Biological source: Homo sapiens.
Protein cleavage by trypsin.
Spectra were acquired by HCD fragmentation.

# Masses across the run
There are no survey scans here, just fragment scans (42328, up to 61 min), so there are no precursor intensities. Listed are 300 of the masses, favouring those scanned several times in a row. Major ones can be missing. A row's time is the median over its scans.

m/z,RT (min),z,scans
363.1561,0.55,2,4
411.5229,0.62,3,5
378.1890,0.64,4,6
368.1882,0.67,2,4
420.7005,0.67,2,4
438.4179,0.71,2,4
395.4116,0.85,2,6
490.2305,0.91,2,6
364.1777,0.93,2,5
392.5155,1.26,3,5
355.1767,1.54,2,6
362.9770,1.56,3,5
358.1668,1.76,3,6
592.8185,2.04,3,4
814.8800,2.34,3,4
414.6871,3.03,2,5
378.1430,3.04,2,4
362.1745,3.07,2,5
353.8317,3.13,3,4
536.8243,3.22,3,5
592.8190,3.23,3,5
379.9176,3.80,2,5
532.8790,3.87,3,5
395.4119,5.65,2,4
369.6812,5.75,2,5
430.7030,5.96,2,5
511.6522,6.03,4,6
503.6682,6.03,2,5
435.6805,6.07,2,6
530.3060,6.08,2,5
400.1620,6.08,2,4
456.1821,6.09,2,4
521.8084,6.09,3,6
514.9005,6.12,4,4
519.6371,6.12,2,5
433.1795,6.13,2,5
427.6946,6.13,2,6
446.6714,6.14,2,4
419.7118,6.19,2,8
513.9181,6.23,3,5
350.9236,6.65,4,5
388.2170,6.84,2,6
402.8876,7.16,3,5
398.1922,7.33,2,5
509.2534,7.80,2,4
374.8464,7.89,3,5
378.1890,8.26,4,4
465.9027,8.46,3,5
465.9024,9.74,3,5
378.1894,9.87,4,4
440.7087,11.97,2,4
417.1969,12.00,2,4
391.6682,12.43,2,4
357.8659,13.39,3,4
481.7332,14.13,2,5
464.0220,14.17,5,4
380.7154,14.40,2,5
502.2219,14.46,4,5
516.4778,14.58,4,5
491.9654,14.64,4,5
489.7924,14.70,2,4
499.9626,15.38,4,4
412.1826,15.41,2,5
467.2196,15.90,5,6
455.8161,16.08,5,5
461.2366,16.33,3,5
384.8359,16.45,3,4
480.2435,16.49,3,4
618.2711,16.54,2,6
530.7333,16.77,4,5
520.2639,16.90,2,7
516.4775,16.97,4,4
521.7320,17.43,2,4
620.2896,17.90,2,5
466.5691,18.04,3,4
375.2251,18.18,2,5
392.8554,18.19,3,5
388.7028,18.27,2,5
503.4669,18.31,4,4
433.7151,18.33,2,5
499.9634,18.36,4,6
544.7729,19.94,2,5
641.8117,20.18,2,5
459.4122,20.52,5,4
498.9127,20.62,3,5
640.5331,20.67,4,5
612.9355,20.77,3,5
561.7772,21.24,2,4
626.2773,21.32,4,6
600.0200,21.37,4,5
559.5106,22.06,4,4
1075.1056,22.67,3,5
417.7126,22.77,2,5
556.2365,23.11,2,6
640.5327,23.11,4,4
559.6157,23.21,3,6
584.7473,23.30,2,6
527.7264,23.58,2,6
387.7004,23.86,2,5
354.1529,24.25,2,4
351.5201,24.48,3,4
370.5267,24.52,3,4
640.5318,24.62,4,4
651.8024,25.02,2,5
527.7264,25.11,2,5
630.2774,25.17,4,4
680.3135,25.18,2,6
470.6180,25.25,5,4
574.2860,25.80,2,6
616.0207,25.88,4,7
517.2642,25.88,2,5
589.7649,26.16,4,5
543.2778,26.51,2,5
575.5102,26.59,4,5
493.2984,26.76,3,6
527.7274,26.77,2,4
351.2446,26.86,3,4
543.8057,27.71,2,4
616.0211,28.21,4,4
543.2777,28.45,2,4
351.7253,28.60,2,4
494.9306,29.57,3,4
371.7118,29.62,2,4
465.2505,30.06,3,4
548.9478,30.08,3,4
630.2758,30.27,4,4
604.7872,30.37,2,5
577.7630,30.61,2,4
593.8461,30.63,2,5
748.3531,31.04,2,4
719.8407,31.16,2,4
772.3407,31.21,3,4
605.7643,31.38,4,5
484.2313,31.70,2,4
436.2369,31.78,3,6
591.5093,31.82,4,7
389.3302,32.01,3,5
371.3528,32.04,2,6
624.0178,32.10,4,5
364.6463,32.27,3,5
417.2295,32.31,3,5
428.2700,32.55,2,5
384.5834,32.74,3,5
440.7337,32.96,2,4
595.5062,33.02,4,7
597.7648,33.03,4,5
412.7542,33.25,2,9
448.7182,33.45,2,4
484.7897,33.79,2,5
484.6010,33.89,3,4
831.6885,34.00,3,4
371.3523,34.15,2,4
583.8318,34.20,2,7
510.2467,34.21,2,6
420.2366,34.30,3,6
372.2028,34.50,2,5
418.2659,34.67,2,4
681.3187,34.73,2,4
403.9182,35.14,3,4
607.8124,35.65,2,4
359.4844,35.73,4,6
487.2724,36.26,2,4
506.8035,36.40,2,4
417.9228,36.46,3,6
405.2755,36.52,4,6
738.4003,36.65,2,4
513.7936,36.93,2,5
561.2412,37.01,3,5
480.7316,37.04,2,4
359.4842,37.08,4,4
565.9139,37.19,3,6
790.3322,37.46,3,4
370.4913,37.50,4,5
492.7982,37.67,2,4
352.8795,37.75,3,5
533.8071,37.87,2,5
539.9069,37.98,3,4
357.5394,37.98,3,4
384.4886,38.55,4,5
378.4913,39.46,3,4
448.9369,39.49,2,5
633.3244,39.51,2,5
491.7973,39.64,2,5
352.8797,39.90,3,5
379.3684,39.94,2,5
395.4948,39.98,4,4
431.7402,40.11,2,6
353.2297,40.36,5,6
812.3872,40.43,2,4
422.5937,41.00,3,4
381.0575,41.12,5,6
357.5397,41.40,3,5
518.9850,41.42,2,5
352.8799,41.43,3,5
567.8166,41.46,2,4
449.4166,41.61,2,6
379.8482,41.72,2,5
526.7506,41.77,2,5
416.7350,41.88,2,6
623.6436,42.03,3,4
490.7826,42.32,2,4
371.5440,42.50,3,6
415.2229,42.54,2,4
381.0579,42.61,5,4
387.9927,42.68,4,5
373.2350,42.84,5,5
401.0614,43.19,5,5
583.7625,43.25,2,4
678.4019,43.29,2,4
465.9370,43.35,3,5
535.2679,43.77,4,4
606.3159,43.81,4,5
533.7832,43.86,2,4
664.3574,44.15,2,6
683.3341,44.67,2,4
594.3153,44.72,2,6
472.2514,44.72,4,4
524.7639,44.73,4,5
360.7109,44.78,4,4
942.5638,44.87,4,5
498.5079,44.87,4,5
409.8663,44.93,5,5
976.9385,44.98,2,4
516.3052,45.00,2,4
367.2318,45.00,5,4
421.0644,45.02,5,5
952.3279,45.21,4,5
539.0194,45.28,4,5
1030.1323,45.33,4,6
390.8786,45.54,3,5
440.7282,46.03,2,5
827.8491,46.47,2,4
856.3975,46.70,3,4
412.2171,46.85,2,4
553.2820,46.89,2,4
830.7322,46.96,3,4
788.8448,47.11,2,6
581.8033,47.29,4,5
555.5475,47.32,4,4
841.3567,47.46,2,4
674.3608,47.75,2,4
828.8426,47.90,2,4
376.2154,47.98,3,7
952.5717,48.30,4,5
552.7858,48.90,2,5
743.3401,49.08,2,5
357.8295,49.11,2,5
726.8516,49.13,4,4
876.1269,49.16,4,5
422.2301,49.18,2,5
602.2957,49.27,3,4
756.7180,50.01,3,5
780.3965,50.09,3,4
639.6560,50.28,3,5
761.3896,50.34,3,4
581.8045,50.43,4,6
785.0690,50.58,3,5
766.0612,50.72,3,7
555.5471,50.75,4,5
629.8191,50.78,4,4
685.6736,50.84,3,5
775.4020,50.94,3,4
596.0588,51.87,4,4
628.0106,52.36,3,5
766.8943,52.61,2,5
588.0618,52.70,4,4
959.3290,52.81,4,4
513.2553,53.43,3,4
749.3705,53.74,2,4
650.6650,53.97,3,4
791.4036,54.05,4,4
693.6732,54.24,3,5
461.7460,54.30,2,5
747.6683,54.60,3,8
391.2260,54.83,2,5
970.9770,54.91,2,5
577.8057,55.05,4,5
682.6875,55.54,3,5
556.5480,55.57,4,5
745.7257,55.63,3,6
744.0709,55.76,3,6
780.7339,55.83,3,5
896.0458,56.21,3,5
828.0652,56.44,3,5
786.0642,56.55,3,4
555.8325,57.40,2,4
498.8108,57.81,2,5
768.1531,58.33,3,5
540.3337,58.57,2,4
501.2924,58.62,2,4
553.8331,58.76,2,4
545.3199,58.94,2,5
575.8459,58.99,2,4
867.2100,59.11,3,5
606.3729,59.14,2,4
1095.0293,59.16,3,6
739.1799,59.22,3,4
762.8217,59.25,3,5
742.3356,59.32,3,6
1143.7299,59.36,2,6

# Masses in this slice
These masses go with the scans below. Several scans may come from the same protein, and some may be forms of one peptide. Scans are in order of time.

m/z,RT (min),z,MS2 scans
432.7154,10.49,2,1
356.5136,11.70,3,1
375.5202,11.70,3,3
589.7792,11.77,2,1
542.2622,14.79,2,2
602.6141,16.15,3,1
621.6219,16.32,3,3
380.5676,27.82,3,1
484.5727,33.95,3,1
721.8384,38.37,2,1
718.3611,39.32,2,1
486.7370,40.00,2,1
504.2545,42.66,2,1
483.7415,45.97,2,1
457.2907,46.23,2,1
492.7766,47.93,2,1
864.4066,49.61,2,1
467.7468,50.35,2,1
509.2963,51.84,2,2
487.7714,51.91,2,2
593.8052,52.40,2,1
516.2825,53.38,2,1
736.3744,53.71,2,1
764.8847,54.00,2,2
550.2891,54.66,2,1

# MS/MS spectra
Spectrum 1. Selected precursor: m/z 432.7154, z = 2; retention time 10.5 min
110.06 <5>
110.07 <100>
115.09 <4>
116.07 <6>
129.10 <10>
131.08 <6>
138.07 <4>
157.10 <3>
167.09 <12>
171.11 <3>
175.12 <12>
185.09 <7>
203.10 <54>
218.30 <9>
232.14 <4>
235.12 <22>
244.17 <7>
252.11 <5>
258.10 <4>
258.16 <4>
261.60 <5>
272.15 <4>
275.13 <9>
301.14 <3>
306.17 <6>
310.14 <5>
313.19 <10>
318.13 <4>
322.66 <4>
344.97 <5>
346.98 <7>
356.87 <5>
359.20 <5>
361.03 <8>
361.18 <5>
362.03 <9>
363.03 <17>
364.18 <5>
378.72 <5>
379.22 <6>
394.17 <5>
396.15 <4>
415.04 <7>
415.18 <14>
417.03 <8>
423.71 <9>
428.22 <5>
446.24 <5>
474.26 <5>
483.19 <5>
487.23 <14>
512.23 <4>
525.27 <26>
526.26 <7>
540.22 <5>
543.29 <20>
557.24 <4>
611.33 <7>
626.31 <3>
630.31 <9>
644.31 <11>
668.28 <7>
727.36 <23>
Peak labels:
- 110.07: H immonium
- 185.09: y2-H2O
- 203.10: y2
- 235.12: b2
- 272.15: y5²⁺
- 310.14: int PDP
- 313.19: int PSK
- 318.13: y3
- 322.66: b6-H2O²⁺
- 364.18: y7²⁺
- 415.18: y4
- 423.71: precursor-H2O²⁺
- 428.22: int SKPD
- 525.27: y5-H2O
- 543.29: y5
- 630.31: y6
- 644.31: b6-H2O
- 727.36: y7
Suggested sequence: HPSKPDPS, probability 99%

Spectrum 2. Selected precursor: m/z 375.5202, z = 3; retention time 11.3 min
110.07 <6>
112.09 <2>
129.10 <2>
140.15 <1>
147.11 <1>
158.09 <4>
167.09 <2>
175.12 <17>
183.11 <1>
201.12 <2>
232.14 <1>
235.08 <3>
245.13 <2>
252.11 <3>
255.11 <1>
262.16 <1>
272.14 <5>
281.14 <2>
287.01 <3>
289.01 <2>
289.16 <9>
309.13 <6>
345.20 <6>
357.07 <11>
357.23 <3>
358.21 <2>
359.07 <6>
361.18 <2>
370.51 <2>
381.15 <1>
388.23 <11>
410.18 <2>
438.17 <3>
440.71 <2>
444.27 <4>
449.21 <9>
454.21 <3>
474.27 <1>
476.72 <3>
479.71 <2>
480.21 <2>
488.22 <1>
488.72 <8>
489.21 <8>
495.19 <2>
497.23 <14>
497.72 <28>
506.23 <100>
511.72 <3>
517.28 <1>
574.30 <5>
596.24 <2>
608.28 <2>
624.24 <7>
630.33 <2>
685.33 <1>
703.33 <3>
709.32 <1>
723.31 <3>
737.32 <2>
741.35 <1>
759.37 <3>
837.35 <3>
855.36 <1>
Peak labels:
- 110.07: H immonium
- 158.09: y1-NH3
- 175.12: y1
- 272.14: y2-NH3
- 281.14: int NH[Carbamidomethyl]-CO
- 289.16: y2
- 309.13: int NH[Carbamidomethyl]
- 381.15: int H[Carbamidomethyl]EG
- 388.23: y3
- 438.17: int NH[Carbamidomethyl]E
- 440.71: y7-NH3²⁺
- 449.21: y7²⁺
- 495.19: int NH[Carbamidomethyl]EG
- 497.23: y8-H2O²⁺
- 497.72: y8-NH3²⁺
- 506.23: y8²⁺
- 517.28: y4
- 574.30: y5
- 608.28: b5
- 685.33: y6-H2O
- 703.33: y6
- 709.32: a6
- 737.32: b6
Suggested sequence: INH[Carbamidomethyl]EGEVNR, probability 90%

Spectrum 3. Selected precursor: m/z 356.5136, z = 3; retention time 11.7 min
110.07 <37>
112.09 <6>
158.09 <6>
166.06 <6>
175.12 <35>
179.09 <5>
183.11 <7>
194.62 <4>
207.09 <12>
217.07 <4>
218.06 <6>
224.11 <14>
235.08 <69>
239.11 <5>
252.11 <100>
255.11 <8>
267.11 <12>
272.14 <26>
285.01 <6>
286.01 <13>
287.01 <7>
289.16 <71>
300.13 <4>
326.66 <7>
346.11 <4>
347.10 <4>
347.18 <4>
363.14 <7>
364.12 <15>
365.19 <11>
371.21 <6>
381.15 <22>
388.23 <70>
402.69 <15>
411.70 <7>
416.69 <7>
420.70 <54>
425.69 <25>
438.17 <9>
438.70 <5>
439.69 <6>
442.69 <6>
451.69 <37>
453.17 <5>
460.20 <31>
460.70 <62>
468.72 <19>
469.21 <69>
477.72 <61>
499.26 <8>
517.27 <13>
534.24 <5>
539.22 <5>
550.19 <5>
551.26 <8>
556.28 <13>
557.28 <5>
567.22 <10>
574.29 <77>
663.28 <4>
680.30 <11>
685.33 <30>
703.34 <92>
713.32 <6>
Relative to scan 2, the neutral mass is about 57.02 Da lighter. Shared peaks include scan 2's y1, y2, y3, y4, y5 and y6. Shifted by that mass, divided by the ion's charge: scan 2's b5 to 551.26, b6 to 680.30, y7²⁺ to 420.70, y8²⁺ to 477.72.
Peak labels:
- 110.07: H immonium
- 112.09: R-NH3 immonium
- 158.09: y1-NH3
- 175.12: y1
- 194.62: y3²⁺
- 224.11: int NH-CO
- 239.11: int HE-CO
- 252.11: int NH
- 267.11: int HE
- 272.14: y2-NH3
- 289.16: y2
- 347.18: b3-H2O
- 363.14: int NHE-H2O
- 365.19: b3
- 371.21: y3-NH3
- 381.15: int NHE
- 388.23: y3
- 411.70: y7-H2O²⁺
- 420.70: y7²⁺
- 438.17: int NHEG
- 453.17: int HEGE
- 468.72: y8-H2O²⁺
- 469.21: y8-NH3²⁺
- 477.72: y8²⁺
- 499.26: y4-H2O
- 517.27: y4
- 534.24: b5-NH3
- 551.26: b5
- 556.28: y5-H2O
- 574.29: y5
- 663.28: b6-NH3
- 680.30: b6
- 685.33: y6-H2O
- 703.34: y6
Suggested sequence: INHEGEVNR, probability 99%

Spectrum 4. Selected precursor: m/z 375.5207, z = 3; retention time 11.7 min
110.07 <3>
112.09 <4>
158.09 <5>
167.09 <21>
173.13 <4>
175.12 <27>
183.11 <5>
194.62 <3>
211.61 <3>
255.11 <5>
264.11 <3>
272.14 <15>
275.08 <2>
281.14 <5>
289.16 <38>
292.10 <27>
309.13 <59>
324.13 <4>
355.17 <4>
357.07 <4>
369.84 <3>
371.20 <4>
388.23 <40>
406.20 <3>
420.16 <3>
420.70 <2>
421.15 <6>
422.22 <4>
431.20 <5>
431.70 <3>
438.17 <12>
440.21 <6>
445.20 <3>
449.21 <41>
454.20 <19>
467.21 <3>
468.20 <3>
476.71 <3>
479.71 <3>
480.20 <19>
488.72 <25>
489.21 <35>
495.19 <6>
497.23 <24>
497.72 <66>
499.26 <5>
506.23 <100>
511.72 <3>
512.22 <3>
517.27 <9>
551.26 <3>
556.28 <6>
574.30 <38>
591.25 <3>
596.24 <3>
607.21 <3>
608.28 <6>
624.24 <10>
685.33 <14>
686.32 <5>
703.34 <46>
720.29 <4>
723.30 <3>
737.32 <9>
The same precursor as scan 2 and at about the same time. Shared peaks include that scan's y1, y2, y3, y4, y5, y6, y7²⁺ and y8²⁺.
Peak labels:
- 110.07: H immonium
- 112.09: R-NH3 immonium
- 158.09: y1-NH3
- 175.12: y1
- 194.62: y3²⁺
- 211.61: b3²⁺
- 272.14: y2-NH3
- 281.14: int NH[Carbamidomethyl]-CO
- 289.16: y2
- 309.13: int NH[Carbamidomethyl]
- 324.13: int H[Carbamidomethyl]E
- 369.84: precursor-NH3³⁺
- 371.20: y3-NH3
- 388.23: y3
- 420.16: int NH[Carbamidomethyl]E-H2O
- 422.22: b3
- 438.17: int NH[Carbamidomethyl]E
- 440.21: y7-H2O²⁺
- 449.21: y7²⁺
- 467.21: b8-NH3²⁺
- 495.19: int NH[Carbamidomethyl]EG
- 497.23: y8-H2O²⁺
- 497.72: y8-NH3²⁺
- 499.26: y4-H2O
- 506.23: y8²⁺
- 517.27: y4
- 551.26: b4
- 556.28: y5-H2O
- 574.30: y5
- 591.25: b5-NH3
- 608.28: b5
- 685.33: y6-H2O
- 703.34: y6
- 720.29: b6-NH3
- 737.32: b6
Suggested sequence: INH[Carbamidomethyl]EGEVNR, probability 75%

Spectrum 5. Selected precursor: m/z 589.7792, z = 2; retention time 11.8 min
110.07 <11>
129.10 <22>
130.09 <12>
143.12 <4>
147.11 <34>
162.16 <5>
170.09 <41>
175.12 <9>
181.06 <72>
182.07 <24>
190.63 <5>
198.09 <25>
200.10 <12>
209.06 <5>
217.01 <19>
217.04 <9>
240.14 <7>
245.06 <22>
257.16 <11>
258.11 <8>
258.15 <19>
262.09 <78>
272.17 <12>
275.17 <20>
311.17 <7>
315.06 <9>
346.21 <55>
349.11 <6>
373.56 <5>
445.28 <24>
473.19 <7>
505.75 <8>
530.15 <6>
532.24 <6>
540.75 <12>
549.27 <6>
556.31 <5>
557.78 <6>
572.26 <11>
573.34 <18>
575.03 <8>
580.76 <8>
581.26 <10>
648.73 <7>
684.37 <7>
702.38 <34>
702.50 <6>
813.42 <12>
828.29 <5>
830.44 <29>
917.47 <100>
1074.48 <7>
Peak labels:
- 129.10: y1-H2O
- 130.09: y1-NH3
- 147.11: y1
- 198.09: b2-CH4SO
- 200.10: int AQ
- 245.06: b2-NH3
- 257.16: y2-H2O
- 258.15: y2-NH3
- 262.09: b2
- 275.17: y2
- 346.21: y3
- 349.11: b3
- 445.28: y4
- 556.31: y5-NH3
- 557.78: precursor-CH4SO²⁺
- 573.34: y5
- 684.37: y6-H2O
- 702.38: y6
- 813.42: y7-NH3
- 830.44: y7
- 917.47: y8
Suggested sequence: NM[Oxidation]SQEQVAQK, probability 99%

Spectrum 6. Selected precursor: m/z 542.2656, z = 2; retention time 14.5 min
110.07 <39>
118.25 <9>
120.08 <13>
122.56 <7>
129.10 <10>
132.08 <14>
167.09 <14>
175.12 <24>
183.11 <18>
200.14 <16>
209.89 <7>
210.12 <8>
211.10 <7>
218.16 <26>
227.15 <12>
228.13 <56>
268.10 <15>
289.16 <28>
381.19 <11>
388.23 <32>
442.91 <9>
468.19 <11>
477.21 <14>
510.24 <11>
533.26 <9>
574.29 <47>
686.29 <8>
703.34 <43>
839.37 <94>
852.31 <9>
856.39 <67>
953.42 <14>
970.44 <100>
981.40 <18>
Compared with scan 3, the neutral mass is about 16.00 Da heavier. Shared peaks include scan 3's y1, y2, y3, y5 and y6. Moved by the same mass: scan 3's b3 to 381.19.
Peak labels:
- 110.07: H immonium
- 175.12: y1
- 200.14: a2
- 210.12: b2-H2O
- 211.10: b2-NH3
- 228.13: b2
- 268.10: int NH[Oxidation]
- 289.16: y2
- 381.19: b3
- 388.23: y3
- 477.21: y8-NH3²⁺
- 510.24: b4
- 533.26: precursor-H2O²⁺
- 574.29: y5
- 703.34: y6
- 839.37: y7-NH3
- 856.39: y7
- 970.44: y8
Suggested sequence: INH[Oxidation]EGEVNR, probability 90%

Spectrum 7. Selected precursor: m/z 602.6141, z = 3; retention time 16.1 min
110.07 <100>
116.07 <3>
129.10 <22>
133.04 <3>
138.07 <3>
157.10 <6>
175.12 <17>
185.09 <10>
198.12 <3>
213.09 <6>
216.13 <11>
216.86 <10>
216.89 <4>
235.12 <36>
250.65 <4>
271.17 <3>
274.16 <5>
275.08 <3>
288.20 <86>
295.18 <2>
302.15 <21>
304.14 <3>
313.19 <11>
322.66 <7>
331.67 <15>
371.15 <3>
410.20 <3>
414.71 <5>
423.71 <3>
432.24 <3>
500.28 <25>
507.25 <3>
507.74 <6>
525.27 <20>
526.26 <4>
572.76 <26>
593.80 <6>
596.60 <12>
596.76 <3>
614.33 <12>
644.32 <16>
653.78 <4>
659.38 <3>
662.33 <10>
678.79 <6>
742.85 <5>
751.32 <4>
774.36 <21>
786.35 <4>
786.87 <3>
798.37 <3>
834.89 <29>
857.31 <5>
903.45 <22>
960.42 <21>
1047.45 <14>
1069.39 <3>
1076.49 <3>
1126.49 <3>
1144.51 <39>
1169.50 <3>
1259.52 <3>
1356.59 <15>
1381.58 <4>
Against scan 1, this peptide measures about 941.40 Da heavier. The peaks in common include that scan's b2. Moved by the same mass, divided by the ion's charge: that scan's y2 to 1144.51 (y10 here), y3 to 1259.52 (y11 here), y4 to 1356.59 (y12 here), y5²⁺ to 742.85 (y13²⁺ here), y7²⁺ to 834.89 (y15²⁺ here).
Peak labels:
- 110.07: H immonium
- 133.04: C(cam) immonium
- 157.10: int PS-CO
- 175.12: y1
- 185.09: int PS
- 198.12: int SK-H2O
- 213.09: int PD
- 216.13: int SK
- 235.12: b2
- 250.65: y4²⁺
- 271.17: y2-NH3
- 274.16: b5²⁺
- 275.08: int C[Carbamidomethyl]N
- 288.20: y2
- 295.18: int PSK-H2O
- 304.14: b3-H2O
- 313.19: int PSK
- 322.66: b6-H2O²⁺
- 331.67: b6²⁺
- 371.15: int PSGE
- 414.71: b8-H2O²⁺
- 423.71: b8²⁺
- 432.24: b4-H2O
- 500.28: y4
- 507.74: b10-H2O²⁺
- 525.27: int PSKPD
- 572.76: y10²⁺
- 596.60: precursor-H2O³⁺
- 596.76: b11²⁺
- 614.33: y5
- 644.32: b6-H2O
- 653.78: b12²⁺
- 662.33: b6
- 678.79: y12²⁺
- 742.85: y13²⁺
- 774.36: y6
- 786.35: y14²⁺
- 834.89: y15²⁺
- 960.42: y8
- 1047.45: y9
- 1126.49: y10-H2O
- 1144.51: y10
- 1259.52: y11
- 1356.59: y12
Suggested sequence: HPSKPDPSGEC[Carbamidomethyl]NPDLR, probability 99%

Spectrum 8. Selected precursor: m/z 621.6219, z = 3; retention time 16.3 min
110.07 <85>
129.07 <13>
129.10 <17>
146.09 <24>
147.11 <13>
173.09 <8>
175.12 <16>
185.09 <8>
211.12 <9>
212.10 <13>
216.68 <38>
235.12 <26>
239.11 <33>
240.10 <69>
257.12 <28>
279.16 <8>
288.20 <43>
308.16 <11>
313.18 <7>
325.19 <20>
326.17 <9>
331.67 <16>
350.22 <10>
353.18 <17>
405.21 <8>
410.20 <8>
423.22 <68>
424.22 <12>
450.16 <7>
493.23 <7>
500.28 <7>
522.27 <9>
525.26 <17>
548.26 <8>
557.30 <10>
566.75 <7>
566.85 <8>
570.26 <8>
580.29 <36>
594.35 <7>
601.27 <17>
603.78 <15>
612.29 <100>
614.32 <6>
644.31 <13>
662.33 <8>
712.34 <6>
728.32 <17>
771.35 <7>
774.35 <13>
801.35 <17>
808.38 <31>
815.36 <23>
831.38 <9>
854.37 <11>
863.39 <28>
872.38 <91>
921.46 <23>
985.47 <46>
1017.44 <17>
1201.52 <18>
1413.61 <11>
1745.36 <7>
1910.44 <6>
Compared with scan 7, the neutral mass is about 57.02 Da heavier. Shared peaks include that scan's b2, b6, b6²⁺, y1, y2, y4, y5 and y6. Shifted by that mass, divided by the ion's charge: scan 7's y8 to 1017.44, y10 to 1201.52, y10²⁺ to 601.27, y12 to 1413.61, y13²⁺ to 771.35.
Peak labels:
- 110.07: H immonium
- 175.12: y1
- 235.12: b2
- 288.20: y2
- 313.18: int PSK
- 326.17: int PDL
- 331.67: b6²⁺
- 500.28: y4
- 525.26: int PSKPD
- 601.27: y10²⁺
- 614.32: y5
- 644.31: b6-H2O
- 662.33: b6
- 771.35: y13²⁺
- 774.35: y6
- 863.39: y15²⁺
- 1017.44: y8
- 1201.52: y10
- 1413.61: y12
Suggested sequence: HPSKPDPSGE[Carbamidomethyl]C[Carbamidomethyl]NPDLR, probability 60%; or HPSKPDPSGEC[Carbamidomethyl]NPD[Carbamidomethyl]LR, probability 15%

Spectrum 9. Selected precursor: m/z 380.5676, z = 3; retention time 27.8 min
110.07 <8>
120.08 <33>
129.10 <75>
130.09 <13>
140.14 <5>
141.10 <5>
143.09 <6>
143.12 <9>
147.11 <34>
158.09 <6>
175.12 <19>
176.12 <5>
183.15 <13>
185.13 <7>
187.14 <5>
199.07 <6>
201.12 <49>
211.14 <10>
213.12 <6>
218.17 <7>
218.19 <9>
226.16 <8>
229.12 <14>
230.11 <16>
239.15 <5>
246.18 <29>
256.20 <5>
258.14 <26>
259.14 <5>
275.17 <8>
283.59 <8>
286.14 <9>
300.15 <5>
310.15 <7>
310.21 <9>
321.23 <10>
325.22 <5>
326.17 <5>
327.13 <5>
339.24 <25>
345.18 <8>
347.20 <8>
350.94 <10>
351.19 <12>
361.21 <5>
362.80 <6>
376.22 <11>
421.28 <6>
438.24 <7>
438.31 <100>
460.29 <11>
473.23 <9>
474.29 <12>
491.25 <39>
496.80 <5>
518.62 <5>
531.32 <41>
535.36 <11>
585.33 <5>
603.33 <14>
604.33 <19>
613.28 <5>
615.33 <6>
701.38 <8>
Peak labels:
- 129.10: y1-H2O
- 130.09: y1-NH3
- 147.11: y1
- 211.14: b4-NH3²⁺
- 226.16: b2
- 258.14: y2-NH3
- 275.17: y2
- 310.21: int PIV
- 321.23: b3-H2O
- 326.17: int PLD
- 339.24: b3
- 351.19: y6²⁺
- 376.22: y3
- 421.28: b4-NH3
- 438.31: b4
- 473.23: y4-H2O
- 491.25: y4
- 496.80: b9²⁺
- 535.36: b5
- 604.33: y5
- 701.38: y6
Suggested sequence: KPIVPLDTQK at M+1, probability 99%

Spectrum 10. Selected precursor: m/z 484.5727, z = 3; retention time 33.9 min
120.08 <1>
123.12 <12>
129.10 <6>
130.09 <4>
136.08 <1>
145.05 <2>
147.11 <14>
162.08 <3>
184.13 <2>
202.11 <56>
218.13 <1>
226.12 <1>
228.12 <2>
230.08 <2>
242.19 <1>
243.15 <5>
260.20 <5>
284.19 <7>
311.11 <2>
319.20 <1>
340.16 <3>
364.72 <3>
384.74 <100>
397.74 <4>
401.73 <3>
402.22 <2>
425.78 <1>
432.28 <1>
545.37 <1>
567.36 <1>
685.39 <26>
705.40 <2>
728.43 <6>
Peak labels:
- 129.10: y1-H2O
- 130.09: y1-NH3
- 136.08: Y immonium
- 147.11: y1
- 311.11: b2
- 319.20: y3
- 401.73: y7²⁺
- 432.28: y4
- 545.37: y5
- 705.40: y6
Suggested sequence: YM[Oxidation]PQNPC[Carbamidomethyl]IIATK, probability 90%

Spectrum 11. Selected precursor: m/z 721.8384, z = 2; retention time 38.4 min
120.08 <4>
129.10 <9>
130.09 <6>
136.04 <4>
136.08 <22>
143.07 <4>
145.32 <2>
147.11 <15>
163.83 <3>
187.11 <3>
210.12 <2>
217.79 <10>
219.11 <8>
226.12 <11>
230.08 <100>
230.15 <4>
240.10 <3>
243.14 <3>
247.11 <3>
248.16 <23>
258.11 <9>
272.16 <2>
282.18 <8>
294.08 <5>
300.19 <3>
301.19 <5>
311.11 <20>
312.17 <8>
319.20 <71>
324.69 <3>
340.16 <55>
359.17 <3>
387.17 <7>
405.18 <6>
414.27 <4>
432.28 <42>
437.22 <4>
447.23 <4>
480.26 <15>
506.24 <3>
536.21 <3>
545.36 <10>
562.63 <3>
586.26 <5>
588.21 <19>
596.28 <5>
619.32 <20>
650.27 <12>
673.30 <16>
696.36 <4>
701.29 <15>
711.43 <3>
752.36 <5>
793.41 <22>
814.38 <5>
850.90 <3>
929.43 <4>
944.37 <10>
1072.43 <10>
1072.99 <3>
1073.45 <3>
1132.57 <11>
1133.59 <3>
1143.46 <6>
Compared with scan 10, this peptide measures about 9.03 Da lighter. The peaks in common include that scan's b2, y1, y3, y4 and y5. Shifted by that mass: that scan's y6 to 696.36.
Peak labels:
- 129.10: y1-H2O
- 130.09: y1-NH3
- 136.08: Y immonium
- 147.11: y1
- 230.15: y2-H2O
- 247.11: b2-CH4SO
- 248.16: y2
- 301.19: y3-H2O
- 311.11: b2
- 319.20: y3
- 340.16: int PQN
- 414.27: y4-H2O
- 432.28: y4
- 437.22: int PQNP
- 536.21: b4
- 545.36: y5
- 586.26: b5-CH4SO
- 588.21: int PQNPC[Trioxidation]
- 650.27: b5
- 696.36: y6
- 701.29: int PQNPC[Trioxidation]I
- 793.41: y7
- 1132.57: y10
Suggested sequence: YM[Oxidation]PQNPC[Trioxidation]IIATK, probability 90%

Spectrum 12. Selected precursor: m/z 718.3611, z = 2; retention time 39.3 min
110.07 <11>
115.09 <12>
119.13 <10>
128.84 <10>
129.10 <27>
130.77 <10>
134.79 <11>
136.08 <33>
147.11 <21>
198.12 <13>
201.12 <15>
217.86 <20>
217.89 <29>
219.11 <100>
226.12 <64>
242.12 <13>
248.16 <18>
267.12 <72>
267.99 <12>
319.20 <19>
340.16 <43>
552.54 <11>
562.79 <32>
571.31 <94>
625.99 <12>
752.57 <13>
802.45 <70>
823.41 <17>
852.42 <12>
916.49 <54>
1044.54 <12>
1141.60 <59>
Compared with scan 11, this peptide measures about 6.95 Da lighter. The peaks in common include that scan's y1, y2 and y3.
Peak labels:
- 129.10: y1-H2O
- 136.08: Y immonium
- 147.11: y1
- 198.12: int PQ-CO
- 226.12: int PQ
- 248.16: y2
- 267.12: a2
- 319.20: y3
- 340.16: int PQN
- 562.79: y10-NH3²⁺
- 571.31: y10²⁺
- 802.45: y7
- 916.49: y8
- 1044.54: y9
- 1141.60: y10
Suggested sequence: YMPQNPC[Carbamidomethyl]IIATK, probability 99%

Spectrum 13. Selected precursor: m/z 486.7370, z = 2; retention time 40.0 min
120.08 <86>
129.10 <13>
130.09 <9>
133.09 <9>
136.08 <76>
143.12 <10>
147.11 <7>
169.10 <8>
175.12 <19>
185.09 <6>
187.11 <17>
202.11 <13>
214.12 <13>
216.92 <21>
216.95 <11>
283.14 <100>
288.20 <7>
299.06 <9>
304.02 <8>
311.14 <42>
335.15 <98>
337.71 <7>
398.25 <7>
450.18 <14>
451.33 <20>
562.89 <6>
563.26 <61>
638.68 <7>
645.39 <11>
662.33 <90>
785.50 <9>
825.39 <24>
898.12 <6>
Peak labels:
- 120.08: F immonium
- 136.08: Y immonium
- 175.12: y1
- 283.14: a2
- 311.14: b2
- 335.15: y2
- 450.18: y3
- 563.26: y4
- 662.33: y5
- 825.39: y6
Suggested sequence: FYVIDC[Carbamidomethyl]R, probability 99%

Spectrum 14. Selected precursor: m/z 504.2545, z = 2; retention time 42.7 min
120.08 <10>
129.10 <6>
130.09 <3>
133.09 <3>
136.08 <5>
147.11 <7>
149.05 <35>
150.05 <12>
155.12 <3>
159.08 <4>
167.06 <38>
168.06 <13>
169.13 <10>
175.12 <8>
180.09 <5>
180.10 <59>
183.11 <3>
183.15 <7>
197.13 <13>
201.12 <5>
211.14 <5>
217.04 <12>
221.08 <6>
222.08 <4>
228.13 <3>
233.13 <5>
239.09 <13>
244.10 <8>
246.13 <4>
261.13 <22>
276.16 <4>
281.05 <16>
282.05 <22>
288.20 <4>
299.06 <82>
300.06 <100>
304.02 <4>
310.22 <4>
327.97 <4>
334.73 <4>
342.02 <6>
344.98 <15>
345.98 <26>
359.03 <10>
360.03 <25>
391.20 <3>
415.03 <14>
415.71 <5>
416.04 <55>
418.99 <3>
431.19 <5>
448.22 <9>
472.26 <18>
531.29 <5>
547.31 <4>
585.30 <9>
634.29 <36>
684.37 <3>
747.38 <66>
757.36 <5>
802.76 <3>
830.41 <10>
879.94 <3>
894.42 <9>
Peak labels:
- 175.12: y1
- 197.13: b2-CH4SO
- 233.13: a2
- 261.13: b2
- 276.16: y2
- 310.22: b3-CH4SO
- 431.19: y3-NH3
- 448.22: y3
- 472.26: precursor-CH4SO²⁺
- 634.29: y4
- 747.38: y5
- 830.41: y6-CH4SO
- 894.42: y6
Suggested sequence: LM[Oxidation]IWD[Carbamidomethyl]TR, probability 75%

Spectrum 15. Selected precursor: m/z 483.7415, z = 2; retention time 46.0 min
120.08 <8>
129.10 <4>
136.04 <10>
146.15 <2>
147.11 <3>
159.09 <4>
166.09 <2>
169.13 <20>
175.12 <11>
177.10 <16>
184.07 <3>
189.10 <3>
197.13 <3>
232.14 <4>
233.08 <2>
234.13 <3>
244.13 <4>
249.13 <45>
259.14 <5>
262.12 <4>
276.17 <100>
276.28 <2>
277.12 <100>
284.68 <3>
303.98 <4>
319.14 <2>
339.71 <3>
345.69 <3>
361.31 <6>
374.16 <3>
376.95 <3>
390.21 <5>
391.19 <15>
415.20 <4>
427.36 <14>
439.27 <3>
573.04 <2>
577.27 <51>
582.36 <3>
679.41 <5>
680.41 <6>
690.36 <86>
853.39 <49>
Peak labels:
- 159.09: W immonium
- 175.12: y1
- 249.13: a2
- 259.14: y2-NH3
- 276.17: y2
- 277.12: b2
- 345.69: y5²⁺
- 390.21: b3
- 391.19: y3
- 415.20: int IWD
- 577.27: y4
- 690.36: y5
- 853.39: y6
Suggested sequence: LM[Dioxidation]IWDTR, probability 90%

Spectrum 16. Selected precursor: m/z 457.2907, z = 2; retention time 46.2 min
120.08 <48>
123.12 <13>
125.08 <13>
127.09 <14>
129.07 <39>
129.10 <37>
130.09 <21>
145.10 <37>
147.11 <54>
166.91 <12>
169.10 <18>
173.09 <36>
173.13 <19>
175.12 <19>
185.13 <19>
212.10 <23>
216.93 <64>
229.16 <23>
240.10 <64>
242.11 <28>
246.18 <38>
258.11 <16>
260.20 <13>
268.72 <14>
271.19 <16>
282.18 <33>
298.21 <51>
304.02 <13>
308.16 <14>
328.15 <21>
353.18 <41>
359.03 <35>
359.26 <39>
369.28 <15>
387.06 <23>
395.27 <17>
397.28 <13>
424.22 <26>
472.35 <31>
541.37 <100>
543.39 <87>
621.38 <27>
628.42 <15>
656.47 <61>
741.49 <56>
Peak labels:
- 129.10: y1-H2O
- 130.09: y1-NH3
- 147.11: y1
- 229.16: y2-NH3
- 240.10: b2-H2O
- 246.18: y2
- 258.11: b2
- 298.21: int IAL
- 353.18: b3-H2O
- 359.26: y3
- 397.28: int ALLV
- 424.22: b4-H2O
- 472.35: y4
- 543.39: y5
- 656.47: y6
Suggested sequence: EQIALLVK, probability 99%

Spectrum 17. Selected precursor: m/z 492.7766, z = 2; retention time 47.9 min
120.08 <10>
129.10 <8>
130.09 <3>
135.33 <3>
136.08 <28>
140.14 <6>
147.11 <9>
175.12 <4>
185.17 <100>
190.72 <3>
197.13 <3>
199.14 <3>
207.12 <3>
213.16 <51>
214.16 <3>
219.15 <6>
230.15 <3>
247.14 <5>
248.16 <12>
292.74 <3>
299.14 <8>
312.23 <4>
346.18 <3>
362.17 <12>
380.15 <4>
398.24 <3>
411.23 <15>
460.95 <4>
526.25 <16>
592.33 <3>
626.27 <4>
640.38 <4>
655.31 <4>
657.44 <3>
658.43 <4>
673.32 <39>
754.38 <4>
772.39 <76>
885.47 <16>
Peak labels:
- 120.08: F immonium
- 129.10: y1-H2O
- 130.09: y1-NH3
- 136.08: Y immonium
- 147.11: y1
- 185.17: a2
- 213.16: b2
- 219.15: int VF-CO
- 230.15: y2-H2O
- 247.14: int VF
- 248.16: y2
- 312.23: b3
- 362.17: int VFD
- 411.23: y3
- 526.25: y4
- 655.31: y5-H2O
- 673.32: y5
- 754.38: y6-H2O
- 772.39: y6
- 885.47: y7
Suggested sequence: VLVFDYTK, probability 99%

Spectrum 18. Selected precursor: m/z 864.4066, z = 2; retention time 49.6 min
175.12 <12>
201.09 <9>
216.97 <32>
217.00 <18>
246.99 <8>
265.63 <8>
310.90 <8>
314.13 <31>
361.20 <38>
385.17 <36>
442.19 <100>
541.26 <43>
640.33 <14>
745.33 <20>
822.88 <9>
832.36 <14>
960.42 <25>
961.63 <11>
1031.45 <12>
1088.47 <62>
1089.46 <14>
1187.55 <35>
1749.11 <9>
Peak labels:
- 175.12: y1
- 201.09: int AE
- 314.13: b3
- 361.20: y2
- 385.17: b4
- 442.19: b5
- 541.26: b6
- 640.33: b7
- 745.33: y6
- 832.36: y7
- 960.42: y9
- 1031.45: y10
- 1088.47: y11
- 1187.55: y12
Suggested sequence: [Acetyl]-AAEAGVVGAGASPDGDWR, probability 99%

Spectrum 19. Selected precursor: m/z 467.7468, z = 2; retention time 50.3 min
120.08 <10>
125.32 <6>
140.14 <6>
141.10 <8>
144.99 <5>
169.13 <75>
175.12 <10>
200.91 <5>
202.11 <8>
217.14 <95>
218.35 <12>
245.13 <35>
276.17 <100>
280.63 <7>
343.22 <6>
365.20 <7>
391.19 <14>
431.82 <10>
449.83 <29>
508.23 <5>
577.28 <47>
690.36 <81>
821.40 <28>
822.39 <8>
Relative to scan 15, the neutral mass is about 31.99 Da lighter. The peaks in common include scan 15's y1, y2, y3, y4 and y5. Moved by the same mass: that scan's b2 to 245.13, y6 to 821.40.
Peak labels:
- 175.12: y1
- 217.14: a2
- 245.13: b2
- 276.17: y2
- 280.63: y4-NH3²⁺
- 391.19: y3
- 577.28: y4
- 690.36: y5
- 821.40: y6
Suggested sequence: LMIWDTR, probability 99%

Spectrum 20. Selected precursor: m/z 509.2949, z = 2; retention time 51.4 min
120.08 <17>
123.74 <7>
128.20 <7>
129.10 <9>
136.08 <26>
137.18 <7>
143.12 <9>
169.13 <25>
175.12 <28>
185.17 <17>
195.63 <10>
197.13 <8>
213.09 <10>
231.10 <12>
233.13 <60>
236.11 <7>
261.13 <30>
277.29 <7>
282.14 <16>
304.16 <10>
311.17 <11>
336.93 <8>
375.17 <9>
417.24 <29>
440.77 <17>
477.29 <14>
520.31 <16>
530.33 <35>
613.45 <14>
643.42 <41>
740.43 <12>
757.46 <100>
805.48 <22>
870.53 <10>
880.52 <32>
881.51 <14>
Peak labels:
- 175.12: y1
- 197.13: b2-CH4SO
- 233.13: a2
- 261.13: b2
- 304.16: y2
- 311.17: b3-CH4SO
- 375.17: b3
- 417.24: y3
- 477.29: precursor-CH4SO²⁺
- 530.33: y4
- 643.42: y5
- 740.43: y6-NH3
- 757.46: y6
- 870.53: y7
Suggested sequence: M[Oxidation]LNLLLER, probability 99%

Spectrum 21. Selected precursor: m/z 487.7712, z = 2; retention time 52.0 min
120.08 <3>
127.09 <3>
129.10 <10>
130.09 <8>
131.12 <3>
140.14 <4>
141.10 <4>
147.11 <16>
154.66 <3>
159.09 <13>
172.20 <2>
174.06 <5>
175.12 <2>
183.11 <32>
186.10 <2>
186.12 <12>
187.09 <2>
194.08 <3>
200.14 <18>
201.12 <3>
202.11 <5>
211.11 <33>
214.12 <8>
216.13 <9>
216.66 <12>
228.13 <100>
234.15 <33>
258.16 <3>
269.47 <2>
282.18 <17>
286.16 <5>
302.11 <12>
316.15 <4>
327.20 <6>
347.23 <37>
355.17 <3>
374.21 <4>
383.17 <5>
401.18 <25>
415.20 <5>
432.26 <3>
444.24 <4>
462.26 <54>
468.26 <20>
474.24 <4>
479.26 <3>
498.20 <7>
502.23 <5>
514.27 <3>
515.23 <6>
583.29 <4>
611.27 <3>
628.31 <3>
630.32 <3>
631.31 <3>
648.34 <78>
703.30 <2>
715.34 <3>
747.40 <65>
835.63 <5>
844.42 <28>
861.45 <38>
Peak labels:
- 129.10: y1-H2O
- 130.09: y1-NH3
- 147.11: y1
- 159.09: W immonium
- 183.11: int LS-H2O
- 186.12: int NV-CO
- 200.14: a2
- 201.12: int LS
- 211.11: b2-NH3
- 214.12: int NV
- 216.13: y2-H2O
- 228.13: b2
- 234.15: y2
- 258.16: int VW-CO
- 286.16: int VW
- 302.11: int WD
- 316.15: int DLS
- 327.20: b3
- 347.23: y3
- 374.21: y6²⁺
- 401.18: int VWD
- 415.20: int WDL
- 444.24: y4-H2O
- 462.26: y4
- 479.26: precursor-NH3²⁺
- 502.23: int WDLS
- 514.27: int VWDL
- 515.23: int NVWD
- 611.27: b5-NH3
- 628.31: b5
- 630.32: y5-H2O
- 631.31: y5-NH3
- 648.34: y5
- 747.40: y6
- 844.42: y7-NH3
- 861.45: y7
Suggested sequence: LNVWDLSK, probability 99%

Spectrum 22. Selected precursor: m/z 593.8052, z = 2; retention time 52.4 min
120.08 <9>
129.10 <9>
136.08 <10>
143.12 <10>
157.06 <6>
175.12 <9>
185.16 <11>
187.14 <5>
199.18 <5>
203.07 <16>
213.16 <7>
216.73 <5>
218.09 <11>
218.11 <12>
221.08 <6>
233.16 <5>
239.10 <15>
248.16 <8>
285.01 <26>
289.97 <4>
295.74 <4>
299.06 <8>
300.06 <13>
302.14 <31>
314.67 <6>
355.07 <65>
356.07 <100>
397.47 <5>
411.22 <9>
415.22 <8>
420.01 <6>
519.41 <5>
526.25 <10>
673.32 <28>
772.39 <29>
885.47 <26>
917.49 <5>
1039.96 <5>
Compared with scan 17, the neutral mass is about 202.06 Da heavier. The peaks in common include scan 17's y2, y3, y4, y5, y6 and y7. Shifted by that mass: that scan's b2 to 415.22 (b4 here).
Peak labels:
- 120.08: F immonium
- 129.10: y1-H2O
- 136.08: Y immonium
- 203.07: b2
- 248.16: y2
- 302.14: b3
- 411.22: y3
- 415.22: b4
- 526.25: y4
- 673.32: y5
- 772.39: y6
- 885.47: y7
Suggested sequence: SDVLVFDYTK, probability 99%

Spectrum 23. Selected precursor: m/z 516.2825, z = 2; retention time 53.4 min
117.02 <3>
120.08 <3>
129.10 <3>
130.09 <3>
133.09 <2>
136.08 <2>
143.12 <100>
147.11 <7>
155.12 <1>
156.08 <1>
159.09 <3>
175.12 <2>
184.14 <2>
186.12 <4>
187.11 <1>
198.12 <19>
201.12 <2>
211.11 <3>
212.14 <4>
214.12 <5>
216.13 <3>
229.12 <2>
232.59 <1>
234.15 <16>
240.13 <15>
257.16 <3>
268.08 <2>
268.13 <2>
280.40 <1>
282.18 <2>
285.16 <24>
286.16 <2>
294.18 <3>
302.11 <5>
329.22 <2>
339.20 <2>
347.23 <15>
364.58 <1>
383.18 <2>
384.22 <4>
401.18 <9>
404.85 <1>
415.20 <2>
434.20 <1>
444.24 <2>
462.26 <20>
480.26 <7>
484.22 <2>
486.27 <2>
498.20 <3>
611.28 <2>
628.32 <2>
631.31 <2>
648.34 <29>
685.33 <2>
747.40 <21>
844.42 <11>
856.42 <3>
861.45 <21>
Compared with scan 21, the neutral mass is about 57.02 Da heavier. Shared peaks include that scan's y1, y2, y3, y4, y5, y6 and y7. Shifted by that mass: scan 21's b2 to 285.16, b3 to 384.22, b5 to 685.33.
Peak labels:
- 129.10: y1-H2O
- 130.09: y1-NH3
- 143.12: a1
- 147.11: y1
- 159.09: W immonium
- 186.12: int NV-CO
- 201.12: int LS
- 214.12: int NV
- 216.13: y2-H2O
- 229.12: int DL
- 234.15: y2
- 257.16: a2
- 268.13: b2-NH3
- 285.16: b2
- 286.16: int VW
- 302.11: int WD
- 329.22: y3-H2O
- 347.23: y3
- 384.22: b3
- 401.18: int VWD
- 415.20: int WDL
- 444.24: y4-H2O
- 462.26: y4
- 631.31: y5-NH3
- 648.34: y5
- 685.33: b5
- 747.40: y6
- 844.42: y7-NH3
- 861.45: y7
Suggested sequence: [Carbamidomethyl]-LNVWDLSK, probability 85%

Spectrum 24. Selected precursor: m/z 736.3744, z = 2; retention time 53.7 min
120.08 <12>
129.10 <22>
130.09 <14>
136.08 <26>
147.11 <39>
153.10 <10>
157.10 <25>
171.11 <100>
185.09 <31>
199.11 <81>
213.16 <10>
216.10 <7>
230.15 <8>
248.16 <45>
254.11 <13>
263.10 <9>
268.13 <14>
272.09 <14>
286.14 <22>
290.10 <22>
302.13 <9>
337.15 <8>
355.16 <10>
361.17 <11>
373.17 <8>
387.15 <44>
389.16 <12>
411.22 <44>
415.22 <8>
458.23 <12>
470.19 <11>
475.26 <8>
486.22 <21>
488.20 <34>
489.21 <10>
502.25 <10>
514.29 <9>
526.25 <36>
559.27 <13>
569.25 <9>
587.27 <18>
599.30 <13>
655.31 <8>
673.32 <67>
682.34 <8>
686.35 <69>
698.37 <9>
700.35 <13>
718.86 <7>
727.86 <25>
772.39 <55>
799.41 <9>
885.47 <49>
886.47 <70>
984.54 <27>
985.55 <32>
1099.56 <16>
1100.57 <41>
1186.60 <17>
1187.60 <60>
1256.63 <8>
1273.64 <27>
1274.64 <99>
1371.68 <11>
Compared with scan 22, the neutral mass is about 285.14 Da heavier. Shared peaks include that scan's y2, y3, y4, y5, y6 and y7. Shifted by that mass: scan 22's b2 to 488.20 (b5 here), b3 to 587.27 (b6 here), b4 to 700.35 (b7 here).
Peak labels:
- 120.08: F immonium
- 129.10: y1-H2O
- 130.09: y1-NH3
- 136.08: Y immonium
- 147.11: y1
- 157.10: int PS-CO
- 171.11: a2
- 185.09: int PS
- 199.11: b2
- 213.16: int VL
- 230.15: y2-H2O
- 248.16: y2
- 263.10: int FD
- 268.13: b3-H2O
- 272.09: int SSD-H2O
- 286.14: b3
- 290.10: int SSD
- 302.13: int SDV
- 355.16: b4-H2O
- 373.17: b4
- 387.15: int PSSD
- 389.16: int SSDV
- 411.22: y3
- 415.22: int SDVL
- 470.19: b5-H2O
- 475.26: int LVFD
- 486.22: int PSSDV
- 488.20: b5
- 526.25: y4
- 569.25: b6-H2O
- 587.27: b6
- 599.30: int PSSDVL
- 655.31: y5-H2O
- 673.32: y5
- 682.34: b7-H2O
- 700.35: b7
- 727.86: precursor-NH3²⁺
- 772.39: y6
- 799.41: b8
- 885.47: y7
- 984.54: y8
- 985.55: y8 iso1
- 1099.56: y9
- 1186.60: y10
- 1273.64: y11
Suggested sequence: TPSSDVLVFDYTK, probability 99%

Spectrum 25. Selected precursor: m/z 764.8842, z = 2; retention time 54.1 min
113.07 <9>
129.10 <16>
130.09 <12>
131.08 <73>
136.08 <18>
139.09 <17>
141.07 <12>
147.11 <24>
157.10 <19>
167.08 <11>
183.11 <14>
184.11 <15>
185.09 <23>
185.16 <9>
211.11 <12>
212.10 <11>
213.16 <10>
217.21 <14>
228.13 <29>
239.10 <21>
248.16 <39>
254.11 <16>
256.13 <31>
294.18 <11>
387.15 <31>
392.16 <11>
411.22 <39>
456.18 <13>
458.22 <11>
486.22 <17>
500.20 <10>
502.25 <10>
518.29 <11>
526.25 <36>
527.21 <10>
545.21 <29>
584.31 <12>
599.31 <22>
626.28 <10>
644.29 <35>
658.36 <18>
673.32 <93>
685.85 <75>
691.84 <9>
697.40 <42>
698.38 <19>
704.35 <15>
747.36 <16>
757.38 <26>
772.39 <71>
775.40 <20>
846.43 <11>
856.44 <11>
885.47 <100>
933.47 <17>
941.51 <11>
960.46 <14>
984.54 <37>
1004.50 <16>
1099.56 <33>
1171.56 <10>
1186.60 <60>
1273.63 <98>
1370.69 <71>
Relative to scan 24, this peptide measures about 57.02 Da heavier. Recurring here: scan 24's y4, y5, y6, y7, y8, y9, y10 and y11. Shifted by that mass: that scan's b2 to 256.13, b6 to 644.29, b7 to 757.38, b8 to 856.44.
Peak labels:
- 129.10: y1-H2O
- 130.09: y1-NH3
- 131.08: a1
- 136.08: Y immonium
- 147.11: y1
- 157.10: int PS-CO
- 167.08: int PS-H2O
- 185.09: int PS
- 185.16: int VL-CO
- 213.16: int VL
- 228.13: a2
- 248.16: y2
- 256.13: b2
- 387.15: int PSSD
- 411.22: y3
- 486.22: int PSSDV
- 526.25: y4
- 527.21: b5-H2O
- 599.31: int PSSDVL
- 626.28: b6-H2O
- 644.29: b6
- 673.32: y5
- 685.85: y12²⁺
- 757.38: b7
- 772.39: y6
- 856.44: b8
- 885.47: y7
- 984.54: y8
- 1099.56: y9
- 1186.60: y10
- 1273.63: y11
- 1370.69: y12
Suggested sequence: [Carbamidomethyl]-TPSSDVLVFDYTK, probability 75%

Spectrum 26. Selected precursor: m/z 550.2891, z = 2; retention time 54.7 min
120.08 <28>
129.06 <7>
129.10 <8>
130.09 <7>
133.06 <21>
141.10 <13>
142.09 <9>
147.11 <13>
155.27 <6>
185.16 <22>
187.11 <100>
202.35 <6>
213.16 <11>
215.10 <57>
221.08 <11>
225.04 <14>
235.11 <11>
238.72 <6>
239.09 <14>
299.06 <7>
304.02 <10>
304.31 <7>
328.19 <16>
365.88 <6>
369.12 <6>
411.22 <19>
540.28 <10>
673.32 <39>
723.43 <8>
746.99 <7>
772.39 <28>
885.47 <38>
Compared with scan 22, the neutral mass is about 87.03 Da lighter. The peaks in common include scan 22's y3, y5, y6 and y7. Shifted by that mass: that scan's b3 to 215.10 (b2 here), b4 to 328.19 (b3 here).
Peak labels:
- 120.08: F immonium
- 129.10: y1-H2O
- 130.09: y1-NH3
- 147.11: y1
- 185.16: int VL-CO
- 187.11: a2
- 213.16: int VL
- 215.10: b2
- 328.19: b3
- 411.22: y3
- 673.32: y5
- 772.39: y6
- 885.47: y7
Suggested sequence: DVLVFDYTK, probability 99%

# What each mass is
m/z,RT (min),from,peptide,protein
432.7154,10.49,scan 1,HPSKPDPS,RBBP4
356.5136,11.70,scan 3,INHEGEVNR,RBBP4 (or a close relative)
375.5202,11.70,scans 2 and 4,INH[Carbamidomethyl]EGEVNR,RBBP4 (or a close relative)
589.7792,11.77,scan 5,NM[Oxidation]SQEQVAQK,EARS2
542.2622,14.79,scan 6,INH[Oxidation]EGEVNR,RBBP4 (or a close relative)
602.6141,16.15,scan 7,HPSKPDPSGEC[Carbamidomethyl]NPDLR,RBBP4
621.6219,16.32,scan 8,HPSKPDPSGE[Carbamidomethyl]C[Carbamidomethyl]NPDLR (uncertain),"RBBP4, if the peptide is right"
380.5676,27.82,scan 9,KPIVPLDTQK at M+1,CDC25C
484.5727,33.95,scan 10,YM[Oxidation]PQNPC[Carbamidomethyl]IIATK,RBBP4
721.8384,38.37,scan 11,YM[Oxidation]PQNPC[Trioxidation]IIATK,RBBP4
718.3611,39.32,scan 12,YMPQNPC[Carbamidomethyl]IIATK,RBBP4
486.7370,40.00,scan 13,FYVIDC[Carbamidomethyl]R,CDC25C
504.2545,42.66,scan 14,LM[Oxidation]IWD[Carbamidomethyl]TR (uncertain),"RBBP4 (or a close relative), if the peptide is right"
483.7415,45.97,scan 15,LM[Dioxidation]IWDTR,RBBP4 (or a close relative)
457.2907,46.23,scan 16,EQIALLVK,CDC25C
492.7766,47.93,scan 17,VLVFDYTK,RBBP4 (or a close relative)
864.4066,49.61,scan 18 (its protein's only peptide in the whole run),[Acetyl]-AAEAGVVGAGASPDGDWR,RBBP7 (rests on one peptide)
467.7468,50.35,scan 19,LMIWDTR,RBBP4 (or a close relative)
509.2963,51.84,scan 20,M[Oxidation]LNLLLER,CDC25C
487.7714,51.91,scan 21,LNVWDLSK,RBBP4 (or a close relative)
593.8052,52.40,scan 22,SDVLVFDYTK,RBBP4 (or a close relative)
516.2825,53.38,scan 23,[Carbamidomethyl]-LNVWDLSK,RBBP4 (or a close relative)
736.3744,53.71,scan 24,TPSSDVLVFDYTK,RBBP4 (or a close relative)
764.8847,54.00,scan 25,[Carbamidomethyl]-TPSSDVLVFDYTK (uncertain),"RBBP4 (or a close relative), if the peptide is right"
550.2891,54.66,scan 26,DVLVFDYTK,RBBP4 (or a close relative)

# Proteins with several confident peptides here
- Scans 1, 2, 3, 6, 7, 10, 11, 12, 15, 17, 19, 21, 22, 23, 24 and 26: 10 peptides of Histone-binding protein RBBP4 (RBBP4, Q09028). These scans cover residues 121-129, 132-172, 252-258 and 342-349 of its 425 residues. 7 of the peptides could also come from a close relative. Scans 4, 8, 14 and 25 may belong here too.
- Scans 9, 13, 16 and 20: 4 peptides of M-phase inducer phosphatase 3 (CDC25C, P30307). These scans cover residues 28-35, 325-331, 360-369 and 462-469 of its 473 residues.